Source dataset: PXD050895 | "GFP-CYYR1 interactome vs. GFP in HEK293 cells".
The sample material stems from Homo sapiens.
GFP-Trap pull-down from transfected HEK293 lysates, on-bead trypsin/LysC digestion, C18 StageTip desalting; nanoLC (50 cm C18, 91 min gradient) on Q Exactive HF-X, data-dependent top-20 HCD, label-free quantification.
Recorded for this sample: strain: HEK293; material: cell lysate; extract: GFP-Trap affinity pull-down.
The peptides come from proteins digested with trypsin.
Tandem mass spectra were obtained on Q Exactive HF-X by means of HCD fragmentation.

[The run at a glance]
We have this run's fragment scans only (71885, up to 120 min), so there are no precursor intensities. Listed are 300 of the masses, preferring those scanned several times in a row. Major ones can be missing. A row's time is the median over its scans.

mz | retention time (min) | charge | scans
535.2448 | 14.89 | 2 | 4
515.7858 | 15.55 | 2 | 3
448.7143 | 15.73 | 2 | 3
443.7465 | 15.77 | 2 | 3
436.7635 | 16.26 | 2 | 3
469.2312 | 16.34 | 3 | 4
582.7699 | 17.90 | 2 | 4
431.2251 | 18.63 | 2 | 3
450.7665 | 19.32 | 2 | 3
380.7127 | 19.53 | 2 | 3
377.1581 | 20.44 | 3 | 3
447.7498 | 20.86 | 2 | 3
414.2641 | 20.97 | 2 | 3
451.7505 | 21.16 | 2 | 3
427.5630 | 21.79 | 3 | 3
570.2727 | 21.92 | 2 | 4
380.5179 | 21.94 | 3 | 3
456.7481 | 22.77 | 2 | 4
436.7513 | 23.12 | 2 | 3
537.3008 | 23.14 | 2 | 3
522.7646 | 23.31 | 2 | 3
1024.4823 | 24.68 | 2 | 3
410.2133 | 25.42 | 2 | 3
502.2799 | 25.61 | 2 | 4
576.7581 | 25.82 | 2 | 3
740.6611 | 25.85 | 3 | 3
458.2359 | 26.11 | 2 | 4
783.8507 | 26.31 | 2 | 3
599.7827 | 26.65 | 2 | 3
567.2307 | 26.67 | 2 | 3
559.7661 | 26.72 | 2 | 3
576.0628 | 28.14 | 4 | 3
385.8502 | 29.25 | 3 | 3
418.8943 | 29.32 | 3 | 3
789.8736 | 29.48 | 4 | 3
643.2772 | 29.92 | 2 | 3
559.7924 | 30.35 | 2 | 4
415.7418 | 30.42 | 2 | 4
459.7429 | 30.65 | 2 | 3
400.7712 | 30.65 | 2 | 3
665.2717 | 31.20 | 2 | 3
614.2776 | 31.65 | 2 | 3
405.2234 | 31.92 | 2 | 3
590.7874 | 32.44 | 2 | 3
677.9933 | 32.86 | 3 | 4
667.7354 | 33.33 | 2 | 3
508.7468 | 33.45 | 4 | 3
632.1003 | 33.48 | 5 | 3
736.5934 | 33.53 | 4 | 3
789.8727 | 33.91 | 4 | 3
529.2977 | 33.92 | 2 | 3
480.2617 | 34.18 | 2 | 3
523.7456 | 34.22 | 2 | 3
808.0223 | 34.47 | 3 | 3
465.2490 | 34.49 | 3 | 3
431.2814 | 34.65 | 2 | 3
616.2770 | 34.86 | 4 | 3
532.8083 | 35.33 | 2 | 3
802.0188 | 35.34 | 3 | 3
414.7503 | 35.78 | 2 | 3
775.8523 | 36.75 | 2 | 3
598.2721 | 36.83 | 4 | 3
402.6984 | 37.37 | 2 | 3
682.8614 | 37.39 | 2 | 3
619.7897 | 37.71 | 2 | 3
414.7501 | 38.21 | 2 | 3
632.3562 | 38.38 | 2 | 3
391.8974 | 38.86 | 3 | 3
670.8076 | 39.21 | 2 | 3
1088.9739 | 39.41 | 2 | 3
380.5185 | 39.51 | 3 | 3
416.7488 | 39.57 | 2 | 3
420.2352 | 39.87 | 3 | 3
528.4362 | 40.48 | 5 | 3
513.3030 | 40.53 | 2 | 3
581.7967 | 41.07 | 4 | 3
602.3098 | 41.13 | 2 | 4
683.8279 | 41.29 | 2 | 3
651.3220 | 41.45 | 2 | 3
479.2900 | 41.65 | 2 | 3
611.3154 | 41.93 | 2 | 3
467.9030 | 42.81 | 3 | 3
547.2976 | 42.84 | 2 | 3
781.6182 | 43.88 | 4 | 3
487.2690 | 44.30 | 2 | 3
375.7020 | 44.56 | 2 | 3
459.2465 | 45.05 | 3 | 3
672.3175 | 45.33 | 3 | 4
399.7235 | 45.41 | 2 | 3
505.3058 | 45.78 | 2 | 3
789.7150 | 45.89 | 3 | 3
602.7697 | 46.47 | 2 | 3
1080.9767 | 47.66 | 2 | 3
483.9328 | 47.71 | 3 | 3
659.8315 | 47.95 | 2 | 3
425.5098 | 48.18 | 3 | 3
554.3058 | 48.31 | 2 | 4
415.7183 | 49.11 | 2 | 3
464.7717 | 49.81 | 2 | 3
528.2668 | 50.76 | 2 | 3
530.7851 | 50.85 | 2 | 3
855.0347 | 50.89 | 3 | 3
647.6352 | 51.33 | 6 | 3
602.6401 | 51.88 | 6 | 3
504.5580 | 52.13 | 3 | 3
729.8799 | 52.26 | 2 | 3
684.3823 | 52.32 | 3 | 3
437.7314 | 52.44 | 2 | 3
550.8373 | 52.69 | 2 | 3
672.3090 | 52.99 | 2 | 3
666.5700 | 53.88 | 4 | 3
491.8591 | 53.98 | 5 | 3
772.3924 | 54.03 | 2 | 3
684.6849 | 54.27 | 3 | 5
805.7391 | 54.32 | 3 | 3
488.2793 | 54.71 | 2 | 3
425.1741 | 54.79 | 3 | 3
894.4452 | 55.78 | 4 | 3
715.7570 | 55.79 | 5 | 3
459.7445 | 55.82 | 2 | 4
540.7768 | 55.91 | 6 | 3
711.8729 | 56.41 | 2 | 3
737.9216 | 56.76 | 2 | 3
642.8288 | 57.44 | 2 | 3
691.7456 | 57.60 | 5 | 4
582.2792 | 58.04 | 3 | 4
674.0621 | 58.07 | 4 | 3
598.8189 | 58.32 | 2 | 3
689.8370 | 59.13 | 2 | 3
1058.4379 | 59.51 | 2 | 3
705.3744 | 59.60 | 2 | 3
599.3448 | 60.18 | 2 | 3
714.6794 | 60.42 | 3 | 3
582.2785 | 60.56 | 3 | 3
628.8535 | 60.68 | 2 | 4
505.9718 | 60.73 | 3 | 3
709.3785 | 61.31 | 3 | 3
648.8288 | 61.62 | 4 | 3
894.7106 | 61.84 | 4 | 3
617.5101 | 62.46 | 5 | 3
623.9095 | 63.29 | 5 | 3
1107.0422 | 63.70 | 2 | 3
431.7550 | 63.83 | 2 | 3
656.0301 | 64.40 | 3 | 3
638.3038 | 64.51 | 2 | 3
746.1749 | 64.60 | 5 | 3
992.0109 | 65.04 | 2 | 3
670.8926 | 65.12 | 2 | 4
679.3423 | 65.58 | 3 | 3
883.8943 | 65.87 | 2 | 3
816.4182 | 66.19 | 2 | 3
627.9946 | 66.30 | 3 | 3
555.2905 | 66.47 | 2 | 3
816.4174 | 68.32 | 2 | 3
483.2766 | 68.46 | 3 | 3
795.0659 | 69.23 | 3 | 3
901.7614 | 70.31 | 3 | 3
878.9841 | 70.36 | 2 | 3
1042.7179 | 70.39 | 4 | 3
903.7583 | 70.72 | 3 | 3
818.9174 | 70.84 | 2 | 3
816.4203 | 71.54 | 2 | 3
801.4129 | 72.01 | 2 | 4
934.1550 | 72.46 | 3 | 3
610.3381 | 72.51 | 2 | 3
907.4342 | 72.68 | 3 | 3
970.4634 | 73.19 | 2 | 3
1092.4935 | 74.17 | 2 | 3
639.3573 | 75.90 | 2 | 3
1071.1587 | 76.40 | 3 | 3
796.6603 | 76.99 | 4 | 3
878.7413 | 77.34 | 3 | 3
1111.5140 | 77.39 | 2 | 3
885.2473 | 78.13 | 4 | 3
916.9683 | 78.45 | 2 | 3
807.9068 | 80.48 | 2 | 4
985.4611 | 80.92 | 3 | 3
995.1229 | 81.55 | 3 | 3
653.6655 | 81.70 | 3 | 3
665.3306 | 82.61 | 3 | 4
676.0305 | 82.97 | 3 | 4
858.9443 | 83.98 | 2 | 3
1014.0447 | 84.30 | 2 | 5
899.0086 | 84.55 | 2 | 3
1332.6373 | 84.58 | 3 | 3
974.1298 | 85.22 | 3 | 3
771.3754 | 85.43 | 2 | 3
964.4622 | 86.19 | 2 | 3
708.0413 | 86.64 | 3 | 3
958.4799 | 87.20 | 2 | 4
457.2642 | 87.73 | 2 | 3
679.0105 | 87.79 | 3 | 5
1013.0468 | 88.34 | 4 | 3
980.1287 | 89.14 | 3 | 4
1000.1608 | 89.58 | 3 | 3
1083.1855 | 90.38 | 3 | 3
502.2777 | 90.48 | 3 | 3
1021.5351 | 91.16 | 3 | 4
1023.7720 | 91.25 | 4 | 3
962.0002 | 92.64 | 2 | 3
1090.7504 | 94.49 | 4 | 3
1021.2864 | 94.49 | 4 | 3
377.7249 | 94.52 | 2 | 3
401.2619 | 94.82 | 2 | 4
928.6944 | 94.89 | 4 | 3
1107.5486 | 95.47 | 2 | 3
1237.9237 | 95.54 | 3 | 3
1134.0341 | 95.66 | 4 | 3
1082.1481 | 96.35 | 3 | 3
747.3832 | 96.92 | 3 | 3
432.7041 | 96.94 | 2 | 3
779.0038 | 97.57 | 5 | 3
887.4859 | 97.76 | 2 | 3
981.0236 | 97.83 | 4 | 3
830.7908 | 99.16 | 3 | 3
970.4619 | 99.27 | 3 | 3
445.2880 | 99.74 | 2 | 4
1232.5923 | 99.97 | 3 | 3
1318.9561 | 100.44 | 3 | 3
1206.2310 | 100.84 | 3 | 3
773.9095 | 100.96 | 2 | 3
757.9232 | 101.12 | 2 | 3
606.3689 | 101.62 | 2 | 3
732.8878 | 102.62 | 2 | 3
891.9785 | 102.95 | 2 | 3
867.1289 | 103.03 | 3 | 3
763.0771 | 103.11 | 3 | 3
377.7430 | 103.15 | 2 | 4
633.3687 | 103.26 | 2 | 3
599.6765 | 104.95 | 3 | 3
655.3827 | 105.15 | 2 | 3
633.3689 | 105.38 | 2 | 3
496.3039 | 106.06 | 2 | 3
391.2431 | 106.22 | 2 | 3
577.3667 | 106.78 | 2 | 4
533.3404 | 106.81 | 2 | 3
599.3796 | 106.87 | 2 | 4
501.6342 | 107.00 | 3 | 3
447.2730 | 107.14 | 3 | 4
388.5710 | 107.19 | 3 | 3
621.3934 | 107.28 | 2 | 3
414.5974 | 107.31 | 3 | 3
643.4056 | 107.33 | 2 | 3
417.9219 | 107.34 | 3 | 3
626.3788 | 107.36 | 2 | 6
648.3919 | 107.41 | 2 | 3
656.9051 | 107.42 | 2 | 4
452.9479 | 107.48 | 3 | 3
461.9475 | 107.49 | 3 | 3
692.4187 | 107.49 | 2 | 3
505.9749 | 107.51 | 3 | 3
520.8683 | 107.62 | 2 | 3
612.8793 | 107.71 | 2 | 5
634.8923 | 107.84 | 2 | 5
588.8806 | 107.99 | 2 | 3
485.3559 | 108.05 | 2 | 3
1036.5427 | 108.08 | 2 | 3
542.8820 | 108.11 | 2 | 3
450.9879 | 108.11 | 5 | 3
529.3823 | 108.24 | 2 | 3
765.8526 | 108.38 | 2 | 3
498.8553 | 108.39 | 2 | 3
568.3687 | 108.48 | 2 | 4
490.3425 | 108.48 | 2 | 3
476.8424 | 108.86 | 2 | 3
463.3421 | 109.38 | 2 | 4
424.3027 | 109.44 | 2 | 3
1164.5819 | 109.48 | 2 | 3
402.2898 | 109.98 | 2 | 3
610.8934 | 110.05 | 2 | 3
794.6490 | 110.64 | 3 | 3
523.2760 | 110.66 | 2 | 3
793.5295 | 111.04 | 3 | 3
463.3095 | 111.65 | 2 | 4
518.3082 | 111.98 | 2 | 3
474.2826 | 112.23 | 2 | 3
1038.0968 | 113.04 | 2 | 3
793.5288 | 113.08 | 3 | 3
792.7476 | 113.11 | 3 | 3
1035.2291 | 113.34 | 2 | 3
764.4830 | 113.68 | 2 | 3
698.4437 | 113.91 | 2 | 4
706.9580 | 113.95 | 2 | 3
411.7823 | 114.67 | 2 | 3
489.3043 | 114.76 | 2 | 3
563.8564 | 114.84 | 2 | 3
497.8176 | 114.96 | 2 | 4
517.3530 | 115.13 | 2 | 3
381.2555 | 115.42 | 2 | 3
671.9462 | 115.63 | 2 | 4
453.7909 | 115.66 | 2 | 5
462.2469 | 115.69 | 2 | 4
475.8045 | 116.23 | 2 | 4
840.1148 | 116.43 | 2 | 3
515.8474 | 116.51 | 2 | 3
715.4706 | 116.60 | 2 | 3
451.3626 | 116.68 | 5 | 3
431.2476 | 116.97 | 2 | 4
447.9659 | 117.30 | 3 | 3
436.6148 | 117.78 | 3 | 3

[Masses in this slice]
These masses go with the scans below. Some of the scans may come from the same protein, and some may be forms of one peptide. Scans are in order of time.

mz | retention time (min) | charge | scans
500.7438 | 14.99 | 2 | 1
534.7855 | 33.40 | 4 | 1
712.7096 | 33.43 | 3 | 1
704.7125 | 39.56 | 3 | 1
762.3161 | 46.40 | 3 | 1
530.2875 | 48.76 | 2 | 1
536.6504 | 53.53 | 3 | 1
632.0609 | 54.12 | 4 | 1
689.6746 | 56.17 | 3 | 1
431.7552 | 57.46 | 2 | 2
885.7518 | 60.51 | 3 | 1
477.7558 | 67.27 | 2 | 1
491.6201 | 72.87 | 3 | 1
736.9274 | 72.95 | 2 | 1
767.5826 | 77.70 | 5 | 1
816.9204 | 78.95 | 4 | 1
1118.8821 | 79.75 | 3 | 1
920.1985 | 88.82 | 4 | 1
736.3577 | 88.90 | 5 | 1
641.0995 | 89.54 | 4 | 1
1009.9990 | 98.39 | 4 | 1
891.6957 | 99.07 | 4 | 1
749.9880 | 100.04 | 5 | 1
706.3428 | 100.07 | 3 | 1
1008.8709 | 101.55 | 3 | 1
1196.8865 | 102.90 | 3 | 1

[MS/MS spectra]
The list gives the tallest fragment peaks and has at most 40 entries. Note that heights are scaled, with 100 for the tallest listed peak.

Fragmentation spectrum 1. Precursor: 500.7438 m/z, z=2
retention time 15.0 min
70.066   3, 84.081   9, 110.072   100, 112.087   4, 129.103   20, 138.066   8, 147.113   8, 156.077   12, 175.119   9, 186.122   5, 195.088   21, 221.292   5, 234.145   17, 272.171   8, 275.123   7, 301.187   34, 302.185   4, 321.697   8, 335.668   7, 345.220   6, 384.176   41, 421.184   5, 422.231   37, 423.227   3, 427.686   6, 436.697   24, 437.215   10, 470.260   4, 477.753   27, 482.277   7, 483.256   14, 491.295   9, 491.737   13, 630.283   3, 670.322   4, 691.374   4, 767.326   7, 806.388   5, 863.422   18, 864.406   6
Best hit: HGDSVRN[Deamidated]SK
Probability: 0.99
Other candidates: none found
Source protein: Keratin, type II cytoskeletal 1 (KRT1, P04264) (or a close relative), a common contaminant
Interpreted peaks: y1 +K 147.11 | y2 +S 234.15 | y6 691.37 | y8 +GD 863.42 | b2 +HG 195.09 | b7^2+ 384.18 | y1-H2O 129.10 | precursor-H2O^2+ 491.74 | immonium K-NH3 84.08 | immonium H 110.07 | immonium R-NH3 112.09

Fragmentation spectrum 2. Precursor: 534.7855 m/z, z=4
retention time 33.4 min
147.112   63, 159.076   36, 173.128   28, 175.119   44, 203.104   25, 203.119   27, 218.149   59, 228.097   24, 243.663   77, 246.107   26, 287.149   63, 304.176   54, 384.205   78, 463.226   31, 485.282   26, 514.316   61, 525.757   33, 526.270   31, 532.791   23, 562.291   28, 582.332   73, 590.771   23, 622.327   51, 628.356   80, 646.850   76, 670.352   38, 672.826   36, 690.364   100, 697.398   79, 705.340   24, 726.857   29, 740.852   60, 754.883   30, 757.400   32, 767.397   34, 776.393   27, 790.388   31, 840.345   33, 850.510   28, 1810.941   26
Best hit: FRPLNESEVNRGDKYIAK
Probability: 0.99
Other candidates: none found
Source protein: Kinesin-1 heavy chain (KIF5B, P33176)
Interpreted peaks: y1 +K 147.11 | y2 +A 218.15 | y9^2+ 532.79 | y10^2+ +V 582.33 | y11^2+ +E 646.85 | y12^2+ +S 690.36 | y13^2+ +E 754.88 | b2 +FR 304.18 | b4 +PL 514.32 | b5 +N 628.36 | b6 +E 757.40 | b2-NH3 287.15 | b3-NH3 384.21

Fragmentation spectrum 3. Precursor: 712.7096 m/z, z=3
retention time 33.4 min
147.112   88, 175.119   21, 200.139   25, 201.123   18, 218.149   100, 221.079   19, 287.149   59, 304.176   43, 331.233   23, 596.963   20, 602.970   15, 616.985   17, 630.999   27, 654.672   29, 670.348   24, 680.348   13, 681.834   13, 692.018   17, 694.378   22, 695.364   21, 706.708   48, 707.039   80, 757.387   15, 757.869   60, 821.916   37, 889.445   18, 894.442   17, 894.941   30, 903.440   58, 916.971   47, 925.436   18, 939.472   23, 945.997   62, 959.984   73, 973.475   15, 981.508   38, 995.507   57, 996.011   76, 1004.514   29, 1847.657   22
Same neutral mass as scan 2, at another charge and at about the same time. Recurring here: that scan's b2, y1 and y2.
Best hit: FRPLNESEVNRGDKYIAK
Probability: 0.90
Other candidates: none found
Source protein: Kinesin-1 heavy chain (KIF5B, P33176)
Interpreted peaks: y1 +K 147.11 | y2 +A 218.15 | y3 +I 331.23 | y16^2+ 916.97 | b2 +FR 304.18 | b8 973.48 | b13^2+ 757.87 | b14^2+ +K 821.92 | b15^2+ +Y 903.44 | b16^2+ +I 959.98 | b17^2+ +A 995.51 | y2-H2O 200.14 | y2-NH3 201.12 | b2-NH3 287.15 | b15-H2O^2+ 894.44 | b15-NH3^2+ 894.94 | precursor-H2O^3+ 706.71 | precursor-NH3^3+ 707.04 | b17^2+ 13C 996.01

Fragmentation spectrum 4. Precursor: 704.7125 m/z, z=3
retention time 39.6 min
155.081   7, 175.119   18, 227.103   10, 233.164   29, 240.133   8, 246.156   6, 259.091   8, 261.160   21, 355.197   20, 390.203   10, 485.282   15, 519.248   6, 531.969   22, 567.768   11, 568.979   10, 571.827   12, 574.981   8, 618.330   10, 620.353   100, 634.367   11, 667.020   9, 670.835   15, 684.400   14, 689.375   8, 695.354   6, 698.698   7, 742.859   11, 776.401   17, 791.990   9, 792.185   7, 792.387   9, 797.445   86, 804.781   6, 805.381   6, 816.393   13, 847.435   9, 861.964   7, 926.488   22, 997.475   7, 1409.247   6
Best hit: LFEEPEKPPPTGRPPAPPR
Probability: 0.90
Other candidates: none found
Source protein: Phosphatidylinositol 3,4,5-trisphosphate 5-phosphatase 2 (INPPL1, O15357)
Interpreted peaks: y1 +R 175.12 | y6 634.37 | y11^2+ 571.83 | y12^2+ +P 620.35 | y13^2+ +K 684.40 | y15^2+ +PE 797.45 | y16^2+ +E 861.96 | y16^3+ 574.98 | y17^2+ +E 926.49 | y18^3+ +F 667.02 | b2 +LF 261.16 | b3 +E 390.20 | b4 +E 519.25 | a2 233.16 | EP internal 227.10 | EE internal 259.09 | PEK internal 355.20

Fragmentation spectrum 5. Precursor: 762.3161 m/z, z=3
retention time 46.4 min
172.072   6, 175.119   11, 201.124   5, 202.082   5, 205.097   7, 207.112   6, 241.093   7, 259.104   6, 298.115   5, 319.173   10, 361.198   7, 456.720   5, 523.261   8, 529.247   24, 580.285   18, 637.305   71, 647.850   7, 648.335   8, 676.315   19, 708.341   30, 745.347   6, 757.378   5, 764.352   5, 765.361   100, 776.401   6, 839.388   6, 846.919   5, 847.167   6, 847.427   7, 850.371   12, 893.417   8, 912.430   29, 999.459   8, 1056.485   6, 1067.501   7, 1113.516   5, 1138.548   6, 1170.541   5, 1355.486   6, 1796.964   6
Best hit: SGGGGGRFSSC[Trioxidation]GGGGGSFGAGGGFGSR
Probability: 0.85
Other candidates: none found
Source protein: Keratin, type II cytoskeletal 1 (KRT1, P04264) (or a close relative), a common contaminant
Interpreted peaks: y1 +R 175.12 | y3 +GS 319.17 | y5 +GF 523.26 | y6 +G 580.29 | y7 +G 637.31 | y8 +A 708.34 | y9 +G 765.36 | y10 +F 912.43 | y10^2+ 456.72 | y11 +S 999.46 | y12 +G 1056.49 | y13 +G 1113.52 | b3 +SGG 202.08 | b4 +G 259.10 | b7 +GGR 529.25 | b8 +F 676.32 | b4-H2O 241.09 | b5-H2O 298.12 | GGG internal 172.07 | FG internal 205.10 | GRF internal 361.20

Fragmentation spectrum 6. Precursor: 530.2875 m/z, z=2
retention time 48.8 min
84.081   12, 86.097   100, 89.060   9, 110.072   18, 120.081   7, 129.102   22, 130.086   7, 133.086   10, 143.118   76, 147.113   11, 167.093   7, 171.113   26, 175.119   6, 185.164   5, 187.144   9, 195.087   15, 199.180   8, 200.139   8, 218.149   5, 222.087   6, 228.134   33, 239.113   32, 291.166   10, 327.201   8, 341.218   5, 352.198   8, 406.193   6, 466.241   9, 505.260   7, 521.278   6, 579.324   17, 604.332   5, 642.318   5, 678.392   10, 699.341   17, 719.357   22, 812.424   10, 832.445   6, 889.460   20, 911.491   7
Best hit: GLGLDESGLAK
Probability: 0.99
Other candidates: none found
Source protein: RuvB-like 1 (RUVBL1, Q9Y265)
Interpreted peaks: y1 +K 147.11 | y2 +A 218.15 | y6 604.33 | y7 +D 719.36 | y8 +L 832.45 | y9 +G 889.46 | b2 +GL 171.11 | b3 +G 228.13 | b4 +L 341.22 | y1-H2O 129.10 | y1-NH3 130.09 | a2 143.12 | a3 200.14 | precursor-H2O^2+ 521.28 | immonium K-NH3 84.08 | immonium L/I 86.10

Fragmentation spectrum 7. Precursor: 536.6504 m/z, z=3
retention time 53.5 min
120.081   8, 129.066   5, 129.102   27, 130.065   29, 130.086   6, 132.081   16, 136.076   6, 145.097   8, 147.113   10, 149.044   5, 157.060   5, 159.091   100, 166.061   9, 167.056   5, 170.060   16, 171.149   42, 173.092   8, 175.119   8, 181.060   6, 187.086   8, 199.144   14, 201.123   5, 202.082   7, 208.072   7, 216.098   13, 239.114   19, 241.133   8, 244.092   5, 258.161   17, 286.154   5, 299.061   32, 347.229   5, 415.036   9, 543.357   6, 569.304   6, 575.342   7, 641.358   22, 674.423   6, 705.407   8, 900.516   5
Best hit: VVKPPGQDLVVESLK
Probability: 0.90
Other candidates: none found
Source protein: Coiled-coil domain-containing protein 138 (CCDC138, Q96M89)
Interpreted peaks: y1 +K 147.11 | y3 +SL 347.23 | y5 +VE 575.34 | y12^2+ 641.36 | y13^2+ +K 705.41 | b2 +VV 199.14 | y1-H2O 129.10 | y1-NH3 130.09 | a2 171.15

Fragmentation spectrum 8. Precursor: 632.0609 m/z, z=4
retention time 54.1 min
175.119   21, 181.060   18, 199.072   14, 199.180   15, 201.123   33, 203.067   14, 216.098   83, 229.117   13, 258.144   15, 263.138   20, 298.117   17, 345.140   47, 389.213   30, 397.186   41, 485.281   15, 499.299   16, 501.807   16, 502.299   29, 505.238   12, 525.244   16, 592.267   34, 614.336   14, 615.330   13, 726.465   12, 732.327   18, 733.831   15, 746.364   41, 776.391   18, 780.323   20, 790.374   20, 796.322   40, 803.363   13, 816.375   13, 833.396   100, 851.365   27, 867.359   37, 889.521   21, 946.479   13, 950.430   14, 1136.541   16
Best hit: SQEVEDKTKEYELLSDELNQK
Probability: 0.90
Other candidates: none found
Source protein: Kinesin-1 heavy chain (KIF5B, P33176)
Interpreted peaks: y3 +NQK 389.21 | y4 +L 502.30 | y6 +DE 746.36 | y7 +S 833.40 | y8 +L 946.48 | b2 +SQ 216.10 | b3 +E 345.14 | b7 816.38 | b12^2+ 733.83 | b13^2+ +L 790.37 | y2-NH3 258.14 | b2-NH3 199.07 | LS internal 201.12 | SD internal 203.07 | EV internal 229.12

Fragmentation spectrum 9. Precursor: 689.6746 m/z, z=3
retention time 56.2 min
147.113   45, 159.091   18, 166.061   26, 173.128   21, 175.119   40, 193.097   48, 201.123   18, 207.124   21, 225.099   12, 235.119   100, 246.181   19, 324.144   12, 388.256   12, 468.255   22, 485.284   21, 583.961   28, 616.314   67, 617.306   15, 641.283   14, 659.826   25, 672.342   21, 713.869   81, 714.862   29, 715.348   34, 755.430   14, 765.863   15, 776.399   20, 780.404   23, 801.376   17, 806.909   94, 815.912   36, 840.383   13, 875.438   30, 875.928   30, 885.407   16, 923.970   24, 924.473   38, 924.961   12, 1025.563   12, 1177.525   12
Best hit: GYPHWPARIDEMPEAAVK
Probability: 0.90
Other candidates: none found
Source protein: Hepatoma-derived growth factor (HDGF, P51858)
Interpreted peaks: y1 +K 147.11 | y2 +V 246.18 | y4 +AA 388.26 | y13^2+ 713.87 | y14^2+ +W 806.91 | y15^2+ +H 875.44 | y15^3+ 583.96 | y16^2+ +P 923.97 | y16^3+ 616.31 | b5 641.28 | b14^2+ 840.38 | a2 193.10 | immonium W 159.09 | y16^2+ 13C 924.47

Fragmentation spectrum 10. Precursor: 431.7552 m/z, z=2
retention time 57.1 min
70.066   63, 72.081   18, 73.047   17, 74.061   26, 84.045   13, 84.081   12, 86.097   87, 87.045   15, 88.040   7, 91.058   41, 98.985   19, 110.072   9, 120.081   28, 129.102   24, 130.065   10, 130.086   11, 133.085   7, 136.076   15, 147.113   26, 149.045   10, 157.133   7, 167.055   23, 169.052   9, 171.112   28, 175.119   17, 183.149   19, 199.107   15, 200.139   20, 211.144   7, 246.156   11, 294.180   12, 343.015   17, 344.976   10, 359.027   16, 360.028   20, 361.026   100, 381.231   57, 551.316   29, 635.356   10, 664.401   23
Best hit: TPLGSLFK
Probability: 0.99
Other candidates: none found
Source protein: Coiled-coil domain-containing protein 138 (CCDC138, Q96M89)
Interpreted peaks: y1 +K 147.11 | y2 +F 294.18 | y5 +GSL 551.32 | y6 +L 664.40 | y7^2+ +P 381.23 | b2 +TP 199.11 | y1-H2O 129.10 | y1-NH3 130.09 | a1 74.06 | a2 171.11 | PL-CO internal 183.15 | PL internal 211.14 | immonium P 70.07 | immonium K-NH3 84.08 | immonium L/I 86.10 | immonium F 120.08

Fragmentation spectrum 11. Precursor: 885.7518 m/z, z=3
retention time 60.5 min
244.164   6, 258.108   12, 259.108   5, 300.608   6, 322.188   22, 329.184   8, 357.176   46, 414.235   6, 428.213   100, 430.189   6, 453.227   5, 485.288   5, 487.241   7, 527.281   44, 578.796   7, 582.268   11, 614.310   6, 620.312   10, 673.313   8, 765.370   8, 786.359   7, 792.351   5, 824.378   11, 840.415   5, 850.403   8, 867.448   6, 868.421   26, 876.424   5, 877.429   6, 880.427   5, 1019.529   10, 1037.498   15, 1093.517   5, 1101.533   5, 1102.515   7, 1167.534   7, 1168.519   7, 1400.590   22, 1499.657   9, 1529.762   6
Best hit: LAHMEPVVAAHVGDNYLCDYQGPR
Probability: 0.90
Other candidates: none found
Source protein: Haloacid dehalogenase-like hydrolase domain-containing protein 3 (HDHD3, Q9BSH5)
Interpreted peaks: y5 620.31 | y12 1400.59 | y13 +V 1499.66 | y19^2+ 1037.50 | y21^2+ +ME 1167.53 | y22^3+ +H 824.38 | b3 +LAH 322.19 | b4 +M 453.23 | b5 +E 582.27 | b10 1019.53 | b11^2+ +H 578.80

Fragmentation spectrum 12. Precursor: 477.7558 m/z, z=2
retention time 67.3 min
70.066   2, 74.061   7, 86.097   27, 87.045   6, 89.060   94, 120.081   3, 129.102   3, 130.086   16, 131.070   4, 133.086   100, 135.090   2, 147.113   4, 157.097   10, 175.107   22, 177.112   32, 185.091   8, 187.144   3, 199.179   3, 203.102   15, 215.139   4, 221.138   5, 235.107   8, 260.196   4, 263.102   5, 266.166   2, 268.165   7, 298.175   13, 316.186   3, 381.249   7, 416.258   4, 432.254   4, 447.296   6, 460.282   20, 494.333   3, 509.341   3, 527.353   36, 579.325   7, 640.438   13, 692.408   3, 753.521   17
Best hit: DFIFVSAR
Probability: 0.60
Other candidates: none found
Source protein: Phosphatidylinositol 3,4,5-trisphosphate 5-phosphatase 2 (INPPL1, O15357), if the peptide is right
Interpreted peaks: y4 432.25 | y5 +F 579.33 | y6 +I 692.41 | b2 +DF 263.10 | a2 235.11 | immonium L/I 86.10 | immonium F 120.08

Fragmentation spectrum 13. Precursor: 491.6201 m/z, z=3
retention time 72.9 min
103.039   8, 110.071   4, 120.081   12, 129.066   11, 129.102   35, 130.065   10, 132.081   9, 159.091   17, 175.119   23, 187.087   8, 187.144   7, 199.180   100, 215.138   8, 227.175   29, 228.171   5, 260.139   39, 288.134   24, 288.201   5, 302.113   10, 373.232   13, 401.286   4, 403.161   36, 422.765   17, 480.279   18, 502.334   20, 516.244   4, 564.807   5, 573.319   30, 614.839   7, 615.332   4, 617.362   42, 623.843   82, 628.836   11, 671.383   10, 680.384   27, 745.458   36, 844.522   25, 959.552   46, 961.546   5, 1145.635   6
Best hit: LLTWDVKDTLLR
Probability: 0.99
Other candidates: none found
Source protein: Haloacid dehalogenase-like hydrolase domain-containing protein 3 (HDHD3, Q9BSH5)
Interpreted peaks: y1 +R 175.12 | y2 +L 288.20 | y3 +L 401.29 | y4 +T 502.33 | y5 +D 617.36 | y6 +K 745.46 | y6^2+ 373.23 | y7 +V 844.52 | y7^2+ 422.77 | y8 +D 959.55 | y8^2+ 480.28 | y9 +W 1145.64 | y9^2+ 573.32 | y10^2+ +T 623.84 | y11^2+ +L 680.38 | b2 +LL 227.18 | y9-NH3^2+ 564.81 | y10-H2O^2+ 614.84 | y10-NH3^2+ 615.33 | y11-H2O^2+ 671.38 | a2 199.18 | LT-CO internal 187.14 | LT internal 215.14 | VK internal 228.17 | TW-CO internal 260.14 | TW internal 288.13 | WD internal 302.11 | TWD internal 403.16 | LTWD internal 516.24 | immonium W 159.09

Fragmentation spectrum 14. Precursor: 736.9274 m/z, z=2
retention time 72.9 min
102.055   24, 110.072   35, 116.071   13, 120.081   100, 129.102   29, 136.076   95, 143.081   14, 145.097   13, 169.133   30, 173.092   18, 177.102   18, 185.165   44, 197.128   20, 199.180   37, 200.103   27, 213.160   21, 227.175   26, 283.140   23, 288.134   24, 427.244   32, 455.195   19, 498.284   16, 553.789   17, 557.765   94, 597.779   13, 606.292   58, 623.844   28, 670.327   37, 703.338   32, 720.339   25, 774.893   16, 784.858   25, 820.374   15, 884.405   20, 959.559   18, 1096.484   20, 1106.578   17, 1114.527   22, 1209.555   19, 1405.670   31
The same neutral mass as scan 13, in a different charge state and at about the same time. The peaks in common include that scan's b2, y8 and y10^2+.
Best hit: LLTWDVKDTLLR
Probability: 0.60
Other candidates: none found
Source protein: Haloacid dehalogenase-like hydrolase domain-containing protein 3 (HDHD3, Q9BSH5), if the peptide is right
Interpreted peaks: y8 959.56 | y10^2+ +TW 623.84 | b2 +LL 227.18 | a2 199.18

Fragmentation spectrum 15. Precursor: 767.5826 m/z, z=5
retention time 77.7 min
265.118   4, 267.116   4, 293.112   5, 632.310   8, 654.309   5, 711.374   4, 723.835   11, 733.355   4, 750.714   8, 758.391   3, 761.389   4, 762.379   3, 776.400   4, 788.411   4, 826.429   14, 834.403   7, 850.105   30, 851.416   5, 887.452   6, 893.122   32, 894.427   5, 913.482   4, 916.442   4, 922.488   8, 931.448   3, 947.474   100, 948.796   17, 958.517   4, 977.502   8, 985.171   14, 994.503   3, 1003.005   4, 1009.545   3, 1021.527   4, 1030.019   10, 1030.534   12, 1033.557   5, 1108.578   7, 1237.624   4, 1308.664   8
Best hit: LADIIHHWNANRLDLFEISQPTEDLEFHGVM[Oxidation]R with an M+1 precursor
Probability: 0.35
Other candidates: none found
Source protein: Afadin (AFDN, P55196), if the peptide is right
Interpreted peaks: y6 762.38 | y12^2+ 723.84 | b17^2+ 1030.02 | b14-H2O^2+ 826.43 | b17-NH3^2+ 1021.53

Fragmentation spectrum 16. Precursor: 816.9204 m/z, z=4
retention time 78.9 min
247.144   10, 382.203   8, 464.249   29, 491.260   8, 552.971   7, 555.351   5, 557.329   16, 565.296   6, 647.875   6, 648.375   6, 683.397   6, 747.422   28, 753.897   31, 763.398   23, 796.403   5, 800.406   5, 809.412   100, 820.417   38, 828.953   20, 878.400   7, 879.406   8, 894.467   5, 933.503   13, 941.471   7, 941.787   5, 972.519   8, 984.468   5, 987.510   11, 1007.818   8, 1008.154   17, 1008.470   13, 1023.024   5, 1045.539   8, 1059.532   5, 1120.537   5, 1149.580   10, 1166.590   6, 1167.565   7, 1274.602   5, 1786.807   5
Best hit: KVPSRVTNGELLAQYMADAASELGPTTPYGK
Probability: 0.90
Other candidates: none found
Source protein: Endophilin-B2 (SH3GLB2, Q9NR46)
Interpreted peaks: y4 464.25 | y5 +T 565.30 | y7 +PT 763.40 | y7^2+ 382.20 | y8 +G 820.42 | y9 +L 933.50 | y11 +SE 1149.58 | b12^2+ 647.88 | b13^2+ +A 683.40 | b14^2+ +Q 747.42 | b15^2+ +Y 828.95 | b15^3+ 552.97 | b16^2+ +M 894.47 | b18^2+ +AD 987.51 | b19^2+ +A 1023.02 | b22^2+ +ASE 1166.59 | b12^2+ 13C 648.38

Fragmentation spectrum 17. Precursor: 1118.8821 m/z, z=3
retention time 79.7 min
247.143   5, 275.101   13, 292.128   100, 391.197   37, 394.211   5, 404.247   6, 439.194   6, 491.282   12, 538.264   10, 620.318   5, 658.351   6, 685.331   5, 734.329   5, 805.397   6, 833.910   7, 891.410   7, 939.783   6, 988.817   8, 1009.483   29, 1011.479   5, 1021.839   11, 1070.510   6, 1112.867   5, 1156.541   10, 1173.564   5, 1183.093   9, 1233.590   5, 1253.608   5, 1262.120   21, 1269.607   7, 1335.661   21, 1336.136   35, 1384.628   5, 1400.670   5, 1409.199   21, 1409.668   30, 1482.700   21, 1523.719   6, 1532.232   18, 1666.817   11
Best hit: YQVFFFGTHETAFLGPKDLFPYEESKEK
Probability: 0.99
Other candidates: none found
Source protein: Hepatoma-derived growth factor (HDGF, P51858)
Interpreted peaks: y3 +KEK 404.25 | y4 +S 491.28 | y5 +E 620.32 | y8 +PYE 1009.48 | y9 +F 1156.54 | y10 +L 1269.61 | y11 +D 1384.63 | y13^2+ +PK 805.40 | y14 +G 1666.82 | y14^2+ 833.91 | y20^2+ 1183.09 | y21^2+ +T 1233.59 | y22^2+ +G 1262.12 | y23^2+ +F 1335.66 | y24^2+ +F 1409.20 | y25^2+ +F 1482.70 | y25^3+ 988.82 | y26^2+ +V 1532.23 | y26^3+ 1021.84 | b2 +YQ 292.13 | b3 +V 391.20 | b4 +F 538.26 | b5 +F 685.33 | b20^2+ 1173.56 | y22-NH3^2+ 1253.61 | y24-NH3^2+ 1400.67 | y26-NH3^2+ 1523.72 | b2-NH3 275.10 | precursor-H2O^3+ 1112.87 | VF internal 247.14 | VFF internal 394.21 | HETA internal 439.19 | PYEESK internal 734.33

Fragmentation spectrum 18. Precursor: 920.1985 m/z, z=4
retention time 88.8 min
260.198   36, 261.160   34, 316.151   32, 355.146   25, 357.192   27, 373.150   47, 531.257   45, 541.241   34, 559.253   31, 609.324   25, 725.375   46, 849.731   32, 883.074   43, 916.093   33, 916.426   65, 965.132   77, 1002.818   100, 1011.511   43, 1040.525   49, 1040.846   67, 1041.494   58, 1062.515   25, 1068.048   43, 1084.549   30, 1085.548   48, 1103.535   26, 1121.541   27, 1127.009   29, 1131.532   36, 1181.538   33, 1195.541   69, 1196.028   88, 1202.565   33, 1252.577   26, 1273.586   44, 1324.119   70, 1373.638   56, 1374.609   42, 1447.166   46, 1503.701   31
Best hit: SVEGWILFVTGVHEEATEEDIHDKFAEYGEIK
Probability: 0.90
Other candidates: none found
Source protein: RNA-binding protein 8A (RBM8A, Q9Y5S9)
Interpreted peaks: y2 +IK 260.20 | y5 +YGE 609.32 | y9 1084.55 | y12^2+ +IHD 725.38 | y19^2+ 1127.01 | y20^2+ +H 1195.54 | y22^2+ +GV 1273.59 | y23^2+ +T 1324.12 | y23^3+ 883.07 | y24^2+ +V 1373.64 | y24^3+ 916.09 | y25^2+ +F 1447.17 | y25^3+ 965.13 | y26^2+ +L 1503.70 | y26^3+ 1002.82 | y27^3+ +I 1040.53 | y29^3+ +GW 1121.54 | b3 +SVE 316.15 | b5 +GW 559.25 | b5-H2O 541.24 | a5 531.26 | LF internal 261.16 | GWI internal 357.19 | EGW internal 373.15 | y24^3+ 13C 916.43

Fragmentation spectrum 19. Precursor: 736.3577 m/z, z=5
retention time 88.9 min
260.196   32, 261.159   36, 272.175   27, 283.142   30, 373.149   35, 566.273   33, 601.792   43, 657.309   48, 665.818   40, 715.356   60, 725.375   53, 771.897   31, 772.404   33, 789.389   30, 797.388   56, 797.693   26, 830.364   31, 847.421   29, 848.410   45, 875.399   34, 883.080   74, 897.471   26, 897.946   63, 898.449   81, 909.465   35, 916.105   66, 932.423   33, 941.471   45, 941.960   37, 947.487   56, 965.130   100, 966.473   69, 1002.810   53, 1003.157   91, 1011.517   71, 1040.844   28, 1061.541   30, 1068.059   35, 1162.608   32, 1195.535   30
Same neutral mass as scan 18, in a different charge state and at about the same time. The peaks in common include scan 18's y2, y12^2+, y20^2+, y23^3+, y24^3+, y25^3+ and y26^3+.
Best hit: SVEGWILFVTGVHEEATEEDIHDKFAEYGEIK
Probability: 0.90
Other candidates: none found
Source protein: RNA-binding protein 8A (RBM8A, Q9Y5S9)
Interpreted peaks: y2 +IK 260.20 | y12^2+ 725.38 | y14^2+ +ED 847.42 | y20^2+ 1195.54 | y23^3+ +TGV 883.08 | y24^3+ +V 916.11 | y25^3+ +F 965.13 | y26^3+ +L 1002.81 | EGW internal 373.15

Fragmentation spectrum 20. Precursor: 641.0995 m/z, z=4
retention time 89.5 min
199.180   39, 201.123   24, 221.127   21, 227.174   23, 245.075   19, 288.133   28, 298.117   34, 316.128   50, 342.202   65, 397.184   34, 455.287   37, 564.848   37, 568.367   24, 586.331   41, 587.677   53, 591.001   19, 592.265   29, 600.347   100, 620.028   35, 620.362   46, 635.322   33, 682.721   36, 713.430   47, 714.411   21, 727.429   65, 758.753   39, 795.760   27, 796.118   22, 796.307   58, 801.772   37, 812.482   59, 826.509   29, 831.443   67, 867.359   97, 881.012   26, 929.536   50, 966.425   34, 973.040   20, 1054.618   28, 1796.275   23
Best hit: GTEDITSPHGIPLDLLDRVMIIR
Probability: 0.90
Other candidates: none found
Source protein: RuvB-like 1 (RUVBL1, Q9Y265)
Interpreted peaks: y9^2+ 564.85 | y12^2+ +PLD 727.43 | y14^2+ +GI 812.48 | y15^2+ +H 881.01 | y15^3+ 587.68 | y16^2+ +P 929.54 | y16^3+ 620.03 | y18^3+ +TS 682.72 | y20^3+ +DI 758.75 | y21^3+ +E 801.77 | LDL internal 342.20 | LDLL internal 455.29 | y16^3+ 13C 620.36

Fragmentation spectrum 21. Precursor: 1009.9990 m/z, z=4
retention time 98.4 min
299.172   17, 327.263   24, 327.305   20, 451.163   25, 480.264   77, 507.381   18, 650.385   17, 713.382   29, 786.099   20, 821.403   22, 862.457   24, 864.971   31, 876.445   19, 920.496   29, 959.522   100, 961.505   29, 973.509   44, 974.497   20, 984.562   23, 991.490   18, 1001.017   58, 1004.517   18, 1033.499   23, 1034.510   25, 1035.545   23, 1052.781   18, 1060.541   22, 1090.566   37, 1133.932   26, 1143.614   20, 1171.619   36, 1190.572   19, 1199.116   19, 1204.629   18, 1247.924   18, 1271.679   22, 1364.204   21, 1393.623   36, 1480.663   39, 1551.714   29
Best hit: unknown

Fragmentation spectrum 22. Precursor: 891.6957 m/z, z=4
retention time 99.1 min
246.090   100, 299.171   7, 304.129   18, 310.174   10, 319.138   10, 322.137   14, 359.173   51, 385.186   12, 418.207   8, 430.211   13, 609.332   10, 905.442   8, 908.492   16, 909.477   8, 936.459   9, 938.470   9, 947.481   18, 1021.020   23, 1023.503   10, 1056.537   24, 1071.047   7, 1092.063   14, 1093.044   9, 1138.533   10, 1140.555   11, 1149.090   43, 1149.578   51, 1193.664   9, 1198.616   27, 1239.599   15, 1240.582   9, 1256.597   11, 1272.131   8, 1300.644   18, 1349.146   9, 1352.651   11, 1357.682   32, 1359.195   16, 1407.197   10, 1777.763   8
Best hit: MNLASSFVNGFVNAAFGQDKLLTDDGNKWLYK
Probability: 0.99
Other candidates: none found
Source protein: 26S proteasome non-ATPase regulatory subunit 2 (PSMD2, Q13200)
Interpreted peaks: y2 +YK 310.17 | y4 +WL 609.33 | y7 +GNK 908.49 | y8 +D 1023.50 | y9 +D 1138.53 | y10 +T 1239.60 | y11 +L 1352.65 | y16^2+ 947.48 | y17^2+ +F 1021.02 | y18^2+ +A 1056.54 | y19^2+ +A 1092.06 | y20^2+ +N 1149.09 | y21^2+ +V 1198.62 | y22^2+ +F 1272.13 | y23^2+ +G 1300.64 | y24^2+ +N 1357.68 | y24^3+ 905.44 | y25^2+ +V 1407.20 | y25^3+ 938.47 | b2 +MN 246.09 | b3 +L 359.17 | b4 +A 430.21 | y20-NH3^2+ 1140.56 | y24-NH3^2+ 1349.15 | NLA internal 299.17 | SSF-H2O internal 304.13 | NGF internal 319.14 | SSF internal 322.14 | FVNG internal 418.21

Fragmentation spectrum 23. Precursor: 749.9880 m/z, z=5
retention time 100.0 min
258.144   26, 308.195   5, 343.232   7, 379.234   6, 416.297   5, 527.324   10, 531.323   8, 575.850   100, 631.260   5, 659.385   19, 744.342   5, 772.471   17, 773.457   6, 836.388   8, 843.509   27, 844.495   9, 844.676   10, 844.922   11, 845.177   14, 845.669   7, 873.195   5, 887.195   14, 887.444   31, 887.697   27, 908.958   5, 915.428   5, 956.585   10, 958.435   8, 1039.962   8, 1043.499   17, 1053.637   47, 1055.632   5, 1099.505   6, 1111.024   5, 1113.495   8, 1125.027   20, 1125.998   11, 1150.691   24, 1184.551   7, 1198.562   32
Best hit: SLGLSDEEIVKFSEAEHWLDYFPPLAIQDLKR
Probability: 0.90
Other candidates: none found
Source protein: Leucine--tRNA ligase, cytoplasmic (LARS1, Q9P2J5)
Interpreted peaks: y3 +LKR 416.30 | y4 +D 531.32 | y5 +Q 659.39 | y6 +I 772.47 | y7 +A 843.51 | y8 +L 956.59 | y9 +P 1053.64 | y9^2+ 527.32 | y10 +P 1150.69 | y10^2+ 575.85 | b3 +SLG 258.14 | PPL internal 308.20 | PPLA internal 379.23

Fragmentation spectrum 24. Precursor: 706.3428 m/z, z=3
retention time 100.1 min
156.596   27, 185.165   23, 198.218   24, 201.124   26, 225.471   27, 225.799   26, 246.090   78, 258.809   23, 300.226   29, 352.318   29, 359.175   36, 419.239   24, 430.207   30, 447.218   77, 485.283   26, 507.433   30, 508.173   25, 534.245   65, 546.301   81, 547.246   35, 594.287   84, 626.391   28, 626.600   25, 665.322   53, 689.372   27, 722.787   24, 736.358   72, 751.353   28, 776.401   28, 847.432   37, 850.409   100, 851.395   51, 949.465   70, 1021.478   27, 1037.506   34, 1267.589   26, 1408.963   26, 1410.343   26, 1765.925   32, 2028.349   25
Compared with scan 22, this peptide measures about 1446.75 Da lighter. Shared peaks include scan 22's b2, b3 and b4.
Best hit: MNLASSFVNGFVNAAFGQDK
Probability: 0.99
Other candidates: none found
Source protein: 26S proteasome non-ATPase regulatory subunit 2 (PSMD2, Q13200)
Interpreted peaks: y4 447.22 | y5 +F 594.29 | y6 +A 665.32 | y7 +A 736.36 | y9 +VN 949.47 | b2 +MN 246.09 | b3 +L 359.18 | b4 +A 430.21 | b7 +SSF 751.35 | b8 +V 850.41 | b10 +NG 1021.48 | b12 +FV 1267.59

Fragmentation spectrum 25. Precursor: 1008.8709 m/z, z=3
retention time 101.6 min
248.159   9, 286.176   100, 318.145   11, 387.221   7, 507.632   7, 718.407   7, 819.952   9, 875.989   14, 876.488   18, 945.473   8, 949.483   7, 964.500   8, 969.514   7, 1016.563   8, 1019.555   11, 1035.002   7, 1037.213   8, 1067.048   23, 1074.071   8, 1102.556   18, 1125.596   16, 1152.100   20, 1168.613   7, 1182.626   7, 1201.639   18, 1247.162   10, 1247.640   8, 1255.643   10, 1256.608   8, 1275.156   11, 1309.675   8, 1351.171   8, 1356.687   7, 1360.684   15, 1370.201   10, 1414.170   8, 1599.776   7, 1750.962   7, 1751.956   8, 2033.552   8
Best hit: DSVPKEHILPSLAHLLPALDCLEGSTPGL with an M+2 precursor
Probability: 0.60
Other candidates: none found
Source protein: Haloacid dehalogenase-like hydrolase domain-containing protein 3 (HDHD3, Q9BSH5), if the peptide is right
Interpreted peaks: y3 +PGL 286.18 | y4 +T 387.22 | b9 1019.56 | b16 1750.96 | b16^2+ 875.99 | b19^2+ +PAL 1016.56 | b20^2+ +D 1074.07 | b21^2+ +C 1125.60 | b24^2+ +LEG 1275.16 | b25-H2O^2+ 1309.68 | b26-NH3^2+ 1360.68 | b16^2+ 13C 876.49 | b16 13C 1751.96

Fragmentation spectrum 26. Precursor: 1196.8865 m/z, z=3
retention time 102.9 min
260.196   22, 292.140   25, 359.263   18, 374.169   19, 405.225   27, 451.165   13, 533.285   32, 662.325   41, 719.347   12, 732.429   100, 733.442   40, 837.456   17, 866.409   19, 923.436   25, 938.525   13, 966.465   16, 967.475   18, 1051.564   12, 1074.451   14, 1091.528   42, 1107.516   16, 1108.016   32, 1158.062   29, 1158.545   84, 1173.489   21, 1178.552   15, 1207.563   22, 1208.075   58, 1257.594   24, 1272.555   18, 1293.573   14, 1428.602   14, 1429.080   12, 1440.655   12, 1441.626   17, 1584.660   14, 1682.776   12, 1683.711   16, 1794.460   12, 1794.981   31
Best hit: no reliable match

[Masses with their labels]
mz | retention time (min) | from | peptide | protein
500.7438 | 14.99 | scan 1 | HGDSVRN[Deamidated]SK | KRT1 (or a close relative), a contaminant
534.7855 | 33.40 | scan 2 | FRPLNESEVNRGDKYIAK | KIF5B
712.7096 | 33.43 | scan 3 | FRPLNESEVNRGDKYIAK | KIF5B
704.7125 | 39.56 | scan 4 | LFEEPEKPPPTGRPPAPPR | INPPL1
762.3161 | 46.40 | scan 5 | SGGGGGRFSSC[Trioxidation]GGGGGSFGAGGGFGSR | KRT1 (or a close relative), a contaminant
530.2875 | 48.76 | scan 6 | GLGLDESGLAK | RUVBL1
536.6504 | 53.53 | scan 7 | VVKPPGQDLVVESLK | CCDC138
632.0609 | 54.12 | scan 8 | SQEVEDKTKEYELLSDELNQK | KIF5B
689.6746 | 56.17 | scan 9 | GYPHWPARIDEMPEAAVK | HDGF
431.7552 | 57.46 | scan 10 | TPLGSLFK | CCDC138
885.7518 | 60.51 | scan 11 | LAHMEPVVAAHVGDNYLCDYQGPR | HDHD3
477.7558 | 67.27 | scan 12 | DFIFVSAR (uncertain) | INPPL1, if the peptide is right
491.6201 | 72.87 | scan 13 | LLTWDVKDTLLR | HDHD3
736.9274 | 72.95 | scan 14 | LLTWDVKDTLLR (uncertain) | HDHD3, if the peptide is right
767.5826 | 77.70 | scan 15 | LADIIHHWNANRLDLFEISQPTEDLEFHGVM[Oxidation]R with an M+1 precursor (only a guess) | AFDN, if the peptide is right
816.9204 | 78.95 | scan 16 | KVPSRVTNGELLAQYMADAASELGPTTPYGK | SH3GLB2
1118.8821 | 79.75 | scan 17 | YQVFFFGTHETAFLGPKDLFPYEESKEK | HDGF
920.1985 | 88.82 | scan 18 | SVEGWILFVTGVHEEATEEDIHDKFAEYGEIK | RBM8A
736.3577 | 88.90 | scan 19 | SVEGWILFVTGVHEEATEEDIHDKFAEYGEIK | RBM8A
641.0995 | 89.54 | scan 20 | GTEDITSPHGIPLDLLDRVMIIR | RUVBL1
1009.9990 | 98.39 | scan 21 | unknown | -
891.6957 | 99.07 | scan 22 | MNLASSFVNGFVNAAFGQDKLLTDDGNKWLYK | PSMD2
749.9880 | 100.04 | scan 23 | SLGLSDEEIVKFSEAEHWLDYFPPLAIQDLKR | LARS1
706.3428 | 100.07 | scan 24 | MNLASSFVNGFVNAAFGQDK | PSMD2
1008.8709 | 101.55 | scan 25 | DSVPKEHILPSLAHLLPALDCLEGSTPGL with an M+2 precursor (uncertain) | HDHD3, if the peptide is right
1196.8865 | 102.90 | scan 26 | unknown | -

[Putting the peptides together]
- Scans 1 and 5: 2 peptides of Keratin, type II cytoskeletal 1 (KRT1, P04264), a common contaminant. These scans cover residues 39-65 and 387-395 of its 644 residues.
- Scans 2, 3 and 8: 2 peptides of Kinesin-1 heavy chain (KIF5B, P33176). These scans cover residues 15-32 and 506-526 of its 963 residues.
- Scans 6 and 20: 2 peptides of RuvB-like 1 (RUVBL1, Q9Y265). These scans cover residues 23-33 and 340-362 of its 456 residues.
- Scans 7 and 10: 2 peptides of Coiled-coil domain-containing protein 138 (CCDC138, Q96M89). These scans cover residues 5-19 and 76-83 of its 665 residues.
- Scans 9 and 17: 2 peptides of Hepatoma-derived growth factor (HDGF, P51858). These scans cover residues 22-39 and 45-72 of its 240 residues.
- Scans 11 and 13: 2 peptides of Haloacid dehalogenase-like hydrolase domain-containing protein 3 (HDHD3, Q9BSH5). These scans cover residues 9-20 and 179-202 of its 251 residues. Scans 14 and 25 may belong here too.
- Scans 22 and 24: 2 peptides of 26S proteasome non-ATPase regulatory subunit 2 (PSMD2, Q13200). These scans cover residues 370-401 of its 908 residues.